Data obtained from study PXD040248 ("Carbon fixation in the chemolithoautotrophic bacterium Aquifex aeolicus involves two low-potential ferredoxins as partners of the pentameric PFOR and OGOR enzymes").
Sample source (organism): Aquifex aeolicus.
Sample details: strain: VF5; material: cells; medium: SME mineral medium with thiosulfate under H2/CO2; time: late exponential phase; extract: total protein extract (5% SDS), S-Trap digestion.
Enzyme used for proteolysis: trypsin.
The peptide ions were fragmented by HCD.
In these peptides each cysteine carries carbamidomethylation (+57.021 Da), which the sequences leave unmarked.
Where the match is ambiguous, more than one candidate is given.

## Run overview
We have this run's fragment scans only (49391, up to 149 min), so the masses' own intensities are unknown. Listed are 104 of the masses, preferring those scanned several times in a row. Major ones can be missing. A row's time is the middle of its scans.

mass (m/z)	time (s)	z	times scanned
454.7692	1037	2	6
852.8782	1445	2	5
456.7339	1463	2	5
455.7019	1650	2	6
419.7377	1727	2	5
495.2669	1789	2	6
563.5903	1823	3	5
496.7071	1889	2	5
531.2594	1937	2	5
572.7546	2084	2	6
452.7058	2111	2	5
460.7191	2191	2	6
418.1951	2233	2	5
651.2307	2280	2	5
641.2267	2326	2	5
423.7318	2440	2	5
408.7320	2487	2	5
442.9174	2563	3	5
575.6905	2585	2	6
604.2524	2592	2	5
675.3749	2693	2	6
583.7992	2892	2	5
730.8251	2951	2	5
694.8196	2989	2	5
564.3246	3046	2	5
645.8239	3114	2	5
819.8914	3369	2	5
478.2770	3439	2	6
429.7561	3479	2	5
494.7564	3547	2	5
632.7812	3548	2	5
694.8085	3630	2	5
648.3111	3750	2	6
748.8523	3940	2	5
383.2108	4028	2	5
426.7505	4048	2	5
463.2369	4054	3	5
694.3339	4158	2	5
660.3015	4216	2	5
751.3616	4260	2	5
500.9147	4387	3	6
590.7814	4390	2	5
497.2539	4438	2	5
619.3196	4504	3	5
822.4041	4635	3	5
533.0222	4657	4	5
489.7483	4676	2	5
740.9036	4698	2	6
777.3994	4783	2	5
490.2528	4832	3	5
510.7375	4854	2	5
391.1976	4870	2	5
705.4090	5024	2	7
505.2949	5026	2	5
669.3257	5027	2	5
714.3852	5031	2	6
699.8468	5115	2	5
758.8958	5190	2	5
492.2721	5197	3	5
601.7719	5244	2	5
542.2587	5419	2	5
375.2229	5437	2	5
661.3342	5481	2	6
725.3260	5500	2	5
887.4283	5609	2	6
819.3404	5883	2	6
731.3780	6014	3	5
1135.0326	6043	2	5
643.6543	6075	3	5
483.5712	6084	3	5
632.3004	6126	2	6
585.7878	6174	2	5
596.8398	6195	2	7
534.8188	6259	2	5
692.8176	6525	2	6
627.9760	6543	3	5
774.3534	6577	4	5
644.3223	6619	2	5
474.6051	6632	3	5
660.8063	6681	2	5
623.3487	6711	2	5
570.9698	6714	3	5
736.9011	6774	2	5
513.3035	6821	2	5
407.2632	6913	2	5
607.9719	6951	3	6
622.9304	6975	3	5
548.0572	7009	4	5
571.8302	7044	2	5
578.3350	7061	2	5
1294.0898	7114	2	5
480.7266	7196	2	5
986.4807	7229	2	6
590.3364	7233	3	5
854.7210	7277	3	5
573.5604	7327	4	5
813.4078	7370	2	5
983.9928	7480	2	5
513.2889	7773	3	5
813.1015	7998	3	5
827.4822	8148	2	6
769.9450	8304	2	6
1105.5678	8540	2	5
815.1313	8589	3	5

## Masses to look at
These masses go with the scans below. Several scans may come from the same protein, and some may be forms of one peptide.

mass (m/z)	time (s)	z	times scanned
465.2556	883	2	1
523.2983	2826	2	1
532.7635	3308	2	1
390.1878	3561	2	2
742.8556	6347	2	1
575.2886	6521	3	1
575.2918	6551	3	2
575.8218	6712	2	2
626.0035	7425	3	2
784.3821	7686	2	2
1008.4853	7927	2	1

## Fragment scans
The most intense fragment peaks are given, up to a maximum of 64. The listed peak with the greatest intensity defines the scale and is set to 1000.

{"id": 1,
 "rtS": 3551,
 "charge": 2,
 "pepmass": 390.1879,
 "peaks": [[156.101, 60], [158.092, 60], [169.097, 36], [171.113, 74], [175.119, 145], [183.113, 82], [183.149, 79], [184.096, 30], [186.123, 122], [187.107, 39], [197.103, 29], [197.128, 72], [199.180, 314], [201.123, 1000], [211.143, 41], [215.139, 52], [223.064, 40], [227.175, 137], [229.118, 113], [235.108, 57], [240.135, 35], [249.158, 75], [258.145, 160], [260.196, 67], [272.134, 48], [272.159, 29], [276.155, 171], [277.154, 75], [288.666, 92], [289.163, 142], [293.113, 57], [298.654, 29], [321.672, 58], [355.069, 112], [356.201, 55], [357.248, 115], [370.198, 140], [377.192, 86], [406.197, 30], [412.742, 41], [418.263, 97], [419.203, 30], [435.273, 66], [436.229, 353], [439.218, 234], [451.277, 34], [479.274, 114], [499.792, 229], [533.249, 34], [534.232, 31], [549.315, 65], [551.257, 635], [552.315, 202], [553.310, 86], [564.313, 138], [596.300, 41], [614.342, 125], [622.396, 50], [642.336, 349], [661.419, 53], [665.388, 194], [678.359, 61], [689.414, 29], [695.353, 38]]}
Proposed peptide: DIDFGGR, fairly confident, 95%
Source protein: dITP/XTP pyrophosphatase (aq_202, O66580)
Explained peaks: 158.092 -> y1-NH3 | 175.119 -> y1 | 201.123 -> a2 | 229.118 -> b2 | 272.134 -> y3-NH3 | 289.163 -> y3 | 419.203 -> y4-NH3 | 436.229 -> y4 | 533.249 -> y5-H2O | 534.232 -> y5-NH3 | 551.257 -> y5

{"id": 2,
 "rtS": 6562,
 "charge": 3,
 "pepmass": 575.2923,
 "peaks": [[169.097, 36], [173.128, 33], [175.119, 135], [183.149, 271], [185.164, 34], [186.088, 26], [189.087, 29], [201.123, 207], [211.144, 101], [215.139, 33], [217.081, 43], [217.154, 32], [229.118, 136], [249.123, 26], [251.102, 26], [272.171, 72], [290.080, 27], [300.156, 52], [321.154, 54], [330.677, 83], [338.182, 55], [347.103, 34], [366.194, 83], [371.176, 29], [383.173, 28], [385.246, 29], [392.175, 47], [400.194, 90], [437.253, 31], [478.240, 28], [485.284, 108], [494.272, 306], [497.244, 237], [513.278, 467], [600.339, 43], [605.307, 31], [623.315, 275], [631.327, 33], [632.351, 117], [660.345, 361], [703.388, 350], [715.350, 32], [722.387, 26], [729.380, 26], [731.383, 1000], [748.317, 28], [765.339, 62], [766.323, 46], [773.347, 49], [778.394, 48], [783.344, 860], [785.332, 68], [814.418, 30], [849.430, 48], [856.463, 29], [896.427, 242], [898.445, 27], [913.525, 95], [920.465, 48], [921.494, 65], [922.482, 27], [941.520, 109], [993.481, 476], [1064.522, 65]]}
Proposed peptide: RENIFAPICEGVYR, confident, 99%
Source protein: Glycerol-3-phosphate dehydrogenase [NAD(P)+] (gpsA, O67555)
Explained peaks: 169.097 -> AP internal | 175.119 -> y1 | 183.149 -> PI-CO internal | 211.144 -> PI internal | 290.080 -> CE internal | 321.154 -> y2-NH3 | 330.677 -> b5++ | 338.182 -> y2 | 347.103 -> CEG internal | 366.194 -> b6++ | 371.176 -> PIC internal | 392.175 -> y6++ | 400.194 -> b3 | 437.253 -> y3 | 485.284 -> a4 | 494.272 -> y4 | 497.244 -> y8++ | 513.278 -> b4 | 605.307 -> y5-H2O | 623.315 -> y5 | 632.351 -> a5 | 660.345 -> b5 | 703.388 -> a6 | 731.383 -> b6 | 765.339 -> y6-H2O | 766.323 -> y6-NH3 | 783.344 -> y6 | 896.427 -> y7 | 913.525 -> a8 | 941.520 -> b8 | 993.481 -> y8 | 1064.522 -> y9

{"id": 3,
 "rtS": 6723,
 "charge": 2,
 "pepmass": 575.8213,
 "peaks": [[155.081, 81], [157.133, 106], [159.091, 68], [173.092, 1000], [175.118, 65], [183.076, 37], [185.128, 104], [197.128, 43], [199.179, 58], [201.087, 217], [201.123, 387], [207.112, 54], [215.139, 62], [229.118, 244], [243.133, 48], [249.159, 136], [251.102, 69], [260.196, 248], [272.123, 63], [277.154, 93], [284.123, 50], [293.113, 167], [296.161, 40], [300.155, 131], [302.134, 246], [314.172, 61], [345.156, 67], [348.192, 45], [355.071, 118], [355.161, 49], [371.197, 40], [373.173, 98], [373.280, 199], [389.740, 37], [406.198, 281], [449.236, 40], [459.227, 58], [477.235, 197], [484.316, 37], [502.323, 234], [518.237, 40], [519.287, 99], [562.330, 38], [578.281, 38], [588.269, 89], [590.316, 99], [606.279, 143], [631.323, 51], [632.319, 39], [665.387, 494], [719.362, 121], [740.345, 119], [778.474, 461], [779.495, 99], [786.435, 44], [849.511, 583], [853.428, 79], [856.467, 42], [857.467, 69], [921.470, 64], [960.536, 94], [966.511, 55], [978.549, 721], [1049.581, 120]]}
Proposed peptide: TAEALYEIIK, confident, 99%
Source protein: Glycerol-3-phosphate dehydrogenase [NAD(P)+] (gpsA, O67555)
Explained peaks: 155.081 -> b2-H2O | 157.133 -> AL-CO internal | 173.092 -> b2 | 183.076 -> AE-H2O internal | 185.128 -> AL internal | 201.087 -> AE internal | 215.139 -> EI-CO internal | 243.133 -> EI internal | 249.159 -> LY-CO internal | 260.196 -> y2 | 272.123 -> AEA internal | 277.154 -> LY internal | 284.123 -> b3-H2O | 293.113 -> YE internal | 296.161 -> EAL-H2O internal | 302.134 -> b3 | 314.172 -> EAL internal | 348.192 -> ALY internal | 355.161 -> b4-H2O | 373.173 -> b4 | 373.280 -> y3 | 389.740 -> y6++ | 406.198 -> LYE internal | 477.235 -> EALY internal | 484.316 -> y4-H2O | 502.323 -> y4 | 665.387 -> y5 | 778.474 -> y6 | 849.511 -> y7 | 960.536 -> y8-H2O | 978.549 -> y8 | 1049.581 -> y9

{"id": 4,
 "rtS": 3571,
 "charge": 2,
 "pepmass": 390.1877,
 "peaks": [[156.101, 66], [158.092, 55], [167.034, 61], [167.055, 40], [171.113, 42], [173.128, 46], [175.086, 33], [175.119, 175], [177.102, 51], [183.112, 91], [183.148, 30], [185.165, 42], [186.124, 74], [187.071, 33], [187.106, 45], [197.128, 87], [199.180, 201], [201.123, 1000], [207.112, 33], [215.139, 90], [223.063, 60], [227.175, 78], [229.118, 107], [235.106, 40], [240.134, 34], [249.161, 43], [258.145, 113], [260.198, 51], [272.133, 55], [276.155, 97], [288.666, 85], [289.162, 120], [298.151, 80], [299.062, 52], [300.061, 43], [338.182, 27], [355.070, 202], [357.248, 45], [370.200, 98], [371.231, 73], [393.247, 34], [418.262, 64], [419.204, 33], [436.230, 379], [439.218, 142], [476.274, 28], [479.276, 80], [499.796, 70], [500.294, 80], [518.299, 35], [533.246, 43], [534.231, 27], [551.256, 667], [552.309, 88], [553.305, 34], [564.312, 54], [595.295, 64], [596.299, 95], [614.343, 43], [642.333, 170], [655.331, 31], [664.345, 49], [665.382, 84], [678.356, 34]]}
The same precursor as scan 1 and at about the same time. Recurring here: scan 1's b2, y1, y3, y4 and y5.
Proposed peptide: DIDFGGR, confident, 99%
Source protein: dITP/XTP pyrophosphatase (aq_202, O66580)
Explained peaks: 158.092 -> y1-NH3 | 175.119 -> y1 | 201.123 -> a2 | 229.118 -> b2 | 272.133 -> y3-NH3 | 289.162 -> y3 | 419.204 -> y4-NH3 | 436.230 -> y4 | 533.246 -> y5-H2O | 534.231 -> y5-NH3 | 551.256 -> y5 | 664.345 -> y6

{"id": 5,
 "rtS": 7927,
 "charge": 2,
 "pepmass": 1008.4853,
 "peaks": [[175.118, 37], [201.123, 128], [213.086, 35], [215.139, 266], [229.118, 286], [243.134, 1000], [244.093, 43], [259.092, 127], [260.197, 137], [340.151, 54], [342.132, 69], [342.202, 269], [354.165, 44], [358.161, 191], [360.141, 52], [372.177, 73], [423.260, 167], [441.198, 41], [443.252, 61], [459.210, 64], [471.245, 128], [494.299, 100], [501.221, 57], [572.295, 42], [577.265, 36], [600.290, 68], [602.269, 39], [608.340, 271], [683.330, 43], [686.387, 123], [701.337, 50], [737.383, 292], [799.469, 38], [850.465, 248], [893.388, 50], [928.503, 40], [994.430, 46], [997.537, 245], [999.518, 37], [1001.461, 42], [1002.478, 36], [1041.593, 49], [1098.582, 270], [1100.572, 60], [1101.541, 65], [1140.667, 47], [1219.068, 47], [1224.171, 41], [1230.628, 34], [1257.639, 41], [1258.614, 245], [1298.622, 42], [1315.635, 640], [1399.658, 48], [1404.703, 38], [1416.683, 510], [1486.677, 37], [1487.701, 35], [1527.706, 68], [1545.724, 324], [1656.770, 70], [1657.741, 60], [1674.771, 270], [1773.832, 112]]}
Proposed peptide: LEVEETGCTFLENAYLK, confident, 99%
Source protein: dITP/XTP pyrophosphatase (aq_202, O66580)
Explained peaks: 201.123 -> EV-CO internal | 215.139 -> a2 | 229.118 -> EV internal | 243.134 -> b2 | 244.093 -> EN internal | 259.092 -> EE internal | 260.197 -> y2 | 340.151 -> EVE-H2O internal | 342.132 -> EET-H2O internal | 342.202 -> b3 | 358.161 -> EVE internal | 360.141 -> EET internal | 423.260 -> y3 | 443.252 -> a4 | 459.210 -> VEET internal | 471.245 -> b4 | 494.299 -> y4 | 572.295 -> a5 | 600.290 -> b5 | 608.340 -> y5 | 683.330 -> b6-H2O | 701.337 -> b6 | 737.383 -> y6 | 850.465 -> y7 | 997.537 -> y8 | 1098.582 -> y9 | 1258.614 -> y10 | 1315.635 -> y11 | 1399.658 -> y12-NH3 | 1416.683 -> y12 | 1527.706 -> y13-H2O | 1545.724 -> y13 | 1656.770 -> y14-H2O | 1657.741 -> y14-NH3 | 1674.771 -> y14 | 1773.832 -> y15

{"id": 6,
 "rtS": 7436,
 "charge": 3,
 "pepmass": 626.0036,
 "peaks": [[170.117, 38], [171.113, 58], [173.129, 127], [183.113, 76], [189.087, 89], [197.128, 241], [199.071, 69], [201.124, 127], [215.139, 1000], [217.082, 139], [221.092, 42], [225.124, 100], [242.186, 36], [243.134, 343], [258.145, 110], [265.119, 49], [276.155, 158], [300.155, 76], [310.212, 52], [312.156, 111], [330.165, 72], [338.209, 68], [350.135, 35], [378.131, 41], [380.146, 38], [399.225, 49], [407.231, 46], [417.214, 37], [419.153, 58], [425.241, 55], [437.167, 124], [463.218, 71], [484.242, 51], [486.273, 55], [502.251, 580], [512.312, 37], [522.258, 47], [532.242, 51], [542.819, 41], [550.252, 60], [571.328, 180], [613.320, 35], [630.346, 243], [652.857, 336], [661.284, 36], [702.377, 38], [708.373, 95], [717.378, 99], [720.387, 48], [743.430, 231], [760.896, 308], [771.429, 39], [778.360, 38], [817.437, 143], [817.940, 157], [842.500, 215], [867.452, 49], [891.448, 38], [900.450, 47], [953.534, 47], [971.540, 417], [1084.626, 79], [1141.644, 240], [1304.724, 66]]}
Proposed peptide: EILSEYGIEVLKPEEK, confident, 99%
Source protein: dITP/XTP pyrophosphatase (aq_202, O66580)
Explained peaks: 171.113 -> GI internal | 173.129 -> LS-CO internal | 183.113 -> LS-H2O internal | 189.087 -> SE-CO internal | 199.071 -> SE-H2O internal | 201.124 -> LS internal | 215.139 -> a2 | 217.082 -> SE internal | 221.092 -> YG internal | 225.124 -> b2-H2O | 242.186 -> LK internal | 243.134 -> b2 | 258.145 -> y2-H2O | 276.155 -> y2 | 300.155 -> GIE internal | 312.156 -> LSE-H2O internal | 330.165 -> LSE internal | 338.209 -> b3-H2O | 350.135 -> EYG internal | 380.146 -> SEY internal | 399.225 -> GIEV internal | 425.241 -> b4-H2O | 437.167 -> SEYG internal | 463.218 -> EYGI internal | 484.242 -> y4-H2O | 486.273 -> y8++ | 502.251 -> y4 | 542.819 -> y9++ | 571.328 -> y10++ | 613.320 -> y5-NH3 | 630.346 -> y5 | 652.857 -> y11++ | 708.373 -> y12-H2O++ | 717.378 -> y12++ | 743.430 -> y6 | 760.896 -> y13++ | 817.437 -> y14++ | 817.940 -> y14++ isotope | 842.500 -> y7 | 953.534 -> y8-H2O | 971.540 -> y8 | 1084.626 -> y9 | 1141.644 -> y10 | 1304.724 -> y11

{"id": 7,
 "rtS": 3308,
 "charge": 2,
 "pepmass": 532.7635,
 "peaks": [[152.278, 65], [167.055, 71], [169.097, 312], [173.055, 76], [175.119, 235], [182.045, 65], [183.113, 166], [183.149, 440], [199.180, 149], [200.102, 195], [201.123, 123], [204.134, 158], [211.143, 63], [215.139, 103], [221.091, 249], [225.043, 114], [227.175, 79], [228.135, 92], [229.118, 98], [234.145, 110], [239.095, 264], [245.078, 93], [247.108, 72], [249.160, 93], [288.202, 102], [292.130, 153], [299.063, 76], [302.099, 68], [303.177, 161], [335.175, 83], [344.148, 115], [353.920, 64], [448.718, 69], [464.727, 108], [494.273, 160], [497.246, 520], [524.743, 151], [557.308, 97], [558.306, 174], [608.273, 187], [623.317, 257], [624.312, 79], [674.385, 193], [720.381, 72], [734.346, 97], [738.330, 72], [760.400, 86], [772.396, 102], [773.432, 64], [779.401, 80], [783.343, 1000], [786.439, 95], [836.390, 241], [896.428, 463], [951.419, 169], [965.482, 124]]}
Relative to scan 2, this peptide measures about 659.34 Da lighter. The peaks in common include scan 2's y1, y4, y5, y6, y7 and y8++.
Proposed peptide: APICEGVYR, confident, 99%
Source protein: Glycerol-3-phosphate dehydrogenase [NAD(P)+] (gpsA, O67555)
Explained peaks: 169.097 -> b2 | 175.119 -> y1 | 448.718 -> y7++ | 494.273 -> y4 | 497.246 -> y8++ | 623.317 -> y5 | 783.343 -> y6 | 896.428 -> y7

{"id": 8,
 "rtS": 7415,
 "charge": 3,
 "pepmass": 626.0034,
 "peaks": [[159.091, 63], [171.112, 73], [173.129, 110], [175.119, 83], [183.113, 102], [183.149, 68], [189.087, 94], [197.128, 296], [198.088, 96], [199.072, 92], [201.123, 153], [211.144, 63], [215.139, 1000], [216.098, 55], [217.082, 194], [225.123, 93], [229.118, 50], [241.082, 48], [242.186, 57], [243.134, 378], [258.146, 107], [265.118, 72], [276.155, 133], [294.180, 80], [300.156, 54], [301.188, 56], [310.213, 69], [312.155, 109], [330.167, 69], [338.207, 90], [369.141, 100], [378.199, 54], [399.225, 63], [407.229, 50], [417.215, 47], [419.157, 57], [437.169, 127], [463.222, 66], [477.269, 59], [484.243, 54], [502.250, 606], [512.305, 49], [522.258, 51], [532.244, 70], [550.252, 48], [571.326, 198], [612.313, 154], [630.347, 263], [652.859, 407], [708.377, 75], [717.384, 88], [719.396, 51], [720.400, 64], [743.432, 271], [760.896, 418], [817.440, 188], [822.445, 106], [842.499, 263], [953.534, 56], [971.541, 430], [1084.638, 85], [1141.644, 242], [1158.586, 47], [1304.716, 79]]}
Same precursor as scan 6 and at about the same time. Shared peaks include scan 6's y8, y10, y10++, y11, y11++, y12++, y13++ and y14++.
Proposed peptide: EILSEYGIEVLKPEEK, confident, 99%
Source protein: dITP/XTP pyrophosphatase (aq_202, O66580)
Explained peaks: 171.112 -> GI internal | 173.129 -> LS-CO internal | 183.113 -> LS-H2O internal | 189.087 -> SE-CO internal | 199.072 -> SE-H2O internal | 201.123 -> LS internal | 215.139 -> a2 | 217.082 -> SE internal | 225.123 -> b2-H2O | 229.118 -> EV internal | 242.186 -> LK internal | 243.134 -> b2 | 258.146 -> y2-H2O | 276.155 -> y2 | 300.156 -> GIE internal | 312.155 -> LSE-H2O internal | 330.167 -> LSE internal | 338.207 -> b3-H2O | 399.225 -> GIEV internal | 437.169 -> SEYG internal | 463.222 -> EYGI internal | 477.269 -> y8-H2O++ | 484.243 -> y4-H2O | 502.250 -> y4 | 571.326 -> y10++ | 630.347 -> y5 | 652.859 -> y11++ | 708.377 -> y12-H2O++ | 717.384 -> y12++ | 743.432 -> y6 | 760.896 -> y13++ | 817.440 -> y14++ | 842.499 -> y7 | 953.534 -> y8-H2O | 971.541 -> y8 | 1141.644 -> y10 | 1304.716 -> y11

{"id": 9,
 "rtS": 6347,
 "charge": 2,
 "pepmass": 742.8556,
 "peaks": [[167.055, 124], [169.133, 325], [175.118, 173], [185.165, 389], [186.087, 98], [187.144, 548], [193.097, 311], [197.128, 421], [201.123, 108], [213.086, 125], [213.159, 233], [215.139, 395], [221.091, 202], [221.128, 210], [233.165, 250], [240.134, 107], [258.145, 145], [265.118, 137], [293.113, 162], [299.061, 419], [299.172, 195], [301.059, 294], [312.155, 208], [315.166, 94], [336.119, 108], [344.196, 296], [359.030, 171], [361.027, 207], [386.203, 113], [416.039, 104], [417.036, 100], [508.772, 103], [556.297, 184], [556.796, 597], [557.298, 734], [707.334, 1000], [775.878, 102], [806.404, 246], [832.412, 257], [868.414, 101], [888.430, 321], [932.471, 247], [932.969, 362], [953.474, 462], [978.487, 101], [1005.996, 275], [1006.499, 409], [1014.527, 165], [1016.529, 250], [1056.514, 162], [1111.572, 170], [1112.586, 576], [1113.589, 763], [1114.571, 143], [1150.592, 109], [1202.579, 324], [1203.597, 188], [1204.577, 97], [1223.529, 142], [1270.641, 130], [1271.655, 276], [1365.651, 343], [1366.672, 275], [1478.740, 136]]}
Proposed peptide: GYDPVFVPEGYNK, leaning, 75%
Source protein: dITP/XTP pyrophosphatase (aq_202, O66580), if the peptide is right
Explained peaks: 193.097 -> a2 | 221.091 -> b2 | 336.119 -> b3 | 707.334 -> y6 | 806.404 -> y7 | 953.474 -> y8

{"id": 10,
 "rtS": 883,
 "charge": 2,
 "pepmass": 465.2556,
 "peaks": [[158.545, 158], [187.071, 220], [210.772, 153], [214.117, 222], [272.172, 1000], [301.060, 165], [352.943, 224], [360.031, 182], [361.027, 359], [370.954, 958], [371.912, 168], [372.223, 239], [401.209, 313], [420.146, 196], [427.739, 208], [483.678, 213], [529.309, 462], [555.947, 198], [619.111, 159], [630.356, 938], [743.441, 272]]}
Proposed peptide: GEITKEPR, confident, 99%
Source protein: dITP/XTP pyrophosphatase (aq_202, O66580)
Explained peaks: 187.071 -> b2 | 272.172 -> y2 | 372.223 -> y6++ | 427.739 -> y7-H2O++ | 529.309 -> y4 | 630.356 -> y5 | 743.441 -> y6

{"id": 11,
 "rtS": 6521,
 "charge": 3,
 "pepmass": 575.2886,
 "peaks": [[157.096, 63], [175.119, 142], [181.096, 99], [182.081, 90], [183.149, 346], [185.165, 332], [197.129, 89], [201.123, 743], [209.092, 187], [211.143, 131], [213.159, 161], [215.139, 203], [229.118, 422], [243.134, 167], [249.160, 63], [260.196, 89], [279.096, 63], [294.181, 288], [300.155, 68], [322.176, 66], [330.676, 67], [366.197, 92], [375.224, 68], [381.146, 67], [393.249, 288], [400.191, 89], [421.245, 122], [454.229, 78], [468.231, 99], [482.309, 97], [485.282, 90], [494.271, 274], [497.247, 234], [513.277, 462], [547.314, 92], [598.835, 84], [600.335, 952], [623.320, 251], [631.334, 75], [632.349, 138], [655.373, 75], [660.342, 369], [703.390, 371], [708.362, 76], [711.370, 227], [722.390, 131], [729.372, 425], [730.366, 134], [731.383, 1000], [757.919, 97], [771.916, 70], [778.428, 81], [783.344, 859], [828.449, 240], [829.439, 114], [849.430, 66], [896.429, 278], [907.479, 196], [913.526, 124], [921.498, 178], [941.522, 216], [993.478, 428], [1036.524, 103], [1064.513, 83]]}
Same precursor as scan 2. Shared peaks include scan 2's y1, y4, y5, y6, y7, y8, y8++ and y9.
Proposed peptide: RENIFAPICEGVYR, confident, 99%
Source protein: Glycerol-3-phosphate dehydrogenase [NAD(P)+] (gpsA, O67555)
Explained peaks: 175.119 -> y1 | 330.676 -> b5++ | 366.197 -> b6++ | 400.191 -> b3 | 485.282 -> a4 | 494.271 -> y4 | 497.247 -> y8++ | 513.277 -> b4 | 623.320 -> y5 | 632.349 -> a5 | 660.342 -> b5 | 703.390 -> a6 | 731.383 -> b6 | 783.344 -> y6 | 828.449 -> b7 | 896.429 -> y7 | 913.526 -> a8 | 941.522 -> b8 | 993.478 -> y8 | 1064.513 -> y9

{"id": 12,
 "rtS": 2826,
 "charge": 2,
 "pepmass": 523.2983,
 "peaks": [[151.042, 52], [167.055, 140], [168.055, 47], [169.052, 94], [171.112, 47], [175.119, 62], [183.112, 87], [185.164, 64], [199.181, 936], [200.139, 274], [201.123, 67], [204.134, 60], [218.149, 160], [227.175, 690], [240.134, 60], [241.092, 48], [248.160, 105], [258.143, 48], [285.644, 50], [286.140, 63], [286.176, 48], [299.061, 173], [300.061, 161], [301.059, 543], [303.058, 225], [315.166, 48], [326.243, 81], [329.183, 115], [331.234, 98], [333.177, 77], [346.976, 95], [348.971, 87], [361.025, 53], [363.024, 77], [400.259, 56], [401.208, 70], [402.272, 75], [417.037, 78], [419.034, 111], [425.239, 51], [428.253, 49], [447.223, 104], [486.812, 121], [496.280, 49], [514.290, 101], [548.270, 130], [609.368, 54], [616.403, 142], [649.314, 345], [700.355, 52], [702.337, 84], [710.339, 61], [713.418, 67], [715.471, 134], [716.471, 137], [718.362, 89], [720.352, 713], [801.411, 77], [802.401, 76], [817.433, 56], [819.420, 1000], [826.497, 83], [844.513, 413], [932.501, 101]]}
Proposed peptide: LLVATTNEGK, confident, 99%
Source protein: dITP/XTP pyrophosphatase (aq_202, O66580)
Explained peaks: 171.112 -> VA internal | 199.181 -> a2 | 204.134 -> y2 | 227.175 -> b2 | 315.166 -> y3-H2O | 326.243 -> b3 | 333.177 -> y3 | 401.208 -> y8-H2O++ | 447.223 -> y4 | 514.290 -> p-H2O++ | 548.270 -> y5 | 649.314 -> y6 | 702.337 -> y7-H2O | 713.418 -> b7 | 720.352 -> y7 | 801.411 -> y8-H2O | 802.401 -> y8-NH3 | 819.420 -> y8 | 932.501 -> y9

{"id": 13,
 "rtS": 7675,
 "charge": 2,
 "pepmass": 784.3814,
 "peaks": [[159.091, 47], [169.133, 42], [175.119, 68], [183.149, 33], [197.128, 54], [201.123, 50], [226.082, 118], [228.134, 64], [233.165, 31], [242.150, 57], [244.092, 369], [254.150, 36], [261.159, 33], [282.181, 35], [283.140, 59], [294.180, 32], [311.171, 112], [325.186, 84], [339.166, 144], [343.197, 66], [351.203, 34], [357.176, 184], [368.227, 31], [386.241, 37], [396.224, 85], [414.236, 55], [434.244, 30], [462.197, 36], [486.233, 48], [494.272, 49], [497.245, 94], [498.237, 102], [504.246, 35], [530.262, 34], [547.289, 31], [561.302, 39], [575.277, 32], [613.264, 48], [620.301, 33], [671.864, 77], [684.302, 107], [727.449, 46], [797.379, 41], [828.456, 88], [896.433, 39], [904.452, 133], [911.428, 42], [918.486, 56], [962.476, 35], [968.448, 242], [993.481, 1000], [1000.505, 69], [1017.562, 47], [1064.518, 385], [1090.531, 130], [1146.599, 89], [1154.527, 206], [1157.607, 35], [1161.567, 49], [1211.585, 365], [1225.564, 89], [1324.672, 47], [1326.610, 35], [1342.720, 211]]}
Relative to scan 11, this peptide measures about 156.10 Da lighter. Shared peaks include that scan's y1, y4, y7, y8, y8++ and y9. Moved by the same mass: that scan's b3 to 244.092 (b2 here), b4 to 357.176 (b3 here), b5 to 504.246 (b4 here), b6 to 575.277 (b5 here).
Proposed peptide: ENIFAPICEGVYR, confident, 99%
Source protein: Glycerol-3-phosphate dehydrogenase [NAD(P)+] (gpsA, O67555)
Explained peaks: 175.119 -> y1 | 226.082 -> b2-H2O | 228.134 -> NI internal | 233.165 -> IF-CO internal | 244.092 -> b2 | 261.159 -> IF internal | 282.181 -> API internal | 339.166 -> b3-H2O | 357.176 -> b3 | 486.233 -> b4-H2O | 494.272 -> y4 | 497.245 -> y8++ | 504.246 -> b4 | 547.289 -> a5 | 575.277 -> b5 | 896.433 -> y7 | 993.481 -> y8 | 1064.518 -> y9 | 1211.585 -> y10 | 1324.672 -> y11

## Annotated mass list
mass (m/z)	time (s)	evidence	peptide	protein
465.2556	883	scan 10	GEITKEPR	aq_202
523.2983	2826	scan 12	LLVATTNEGK	aq_202
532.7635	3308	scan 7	APICEGVYR	gpsA
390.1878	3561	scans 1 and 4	DIDFGGR	aq_202
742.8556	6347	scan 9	GYDPVFVPEGYNK (uncertain)	aq_202, if the peptide is right
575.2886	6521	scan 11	RENIFAPICEGVYR	gpsA
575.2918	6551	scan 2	RENIFAPICEGVYR	gpsA
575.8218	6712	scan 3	TAEALYEIIK	gpsA
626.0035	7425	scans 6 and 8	EILSEYGIEVLKPEEK	aq_202
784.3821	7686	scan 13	ENIFAPICEGVYR	gpsA
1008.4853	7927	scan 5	LEVEETGCTFLENAYLK	aq_202

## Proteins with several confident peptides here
- Scans 1, 4, 5, 6, 8, 10 and 12: 5 peptides of dITP/XTP pyrophosphatase (aq_202, O66580). These scans cover residues 3-12, 18-50, 87-93 and 143-150 of its 202 residues. Scan 9 may belong here too.
- Scans 2, 3, 7, 11 and 13: 4 peptides of Glycerol-3-phosphate dehydrogenase [NAD(P)+] (gpsA, O67555). These scans cover residues 276-299 of its 324 residues.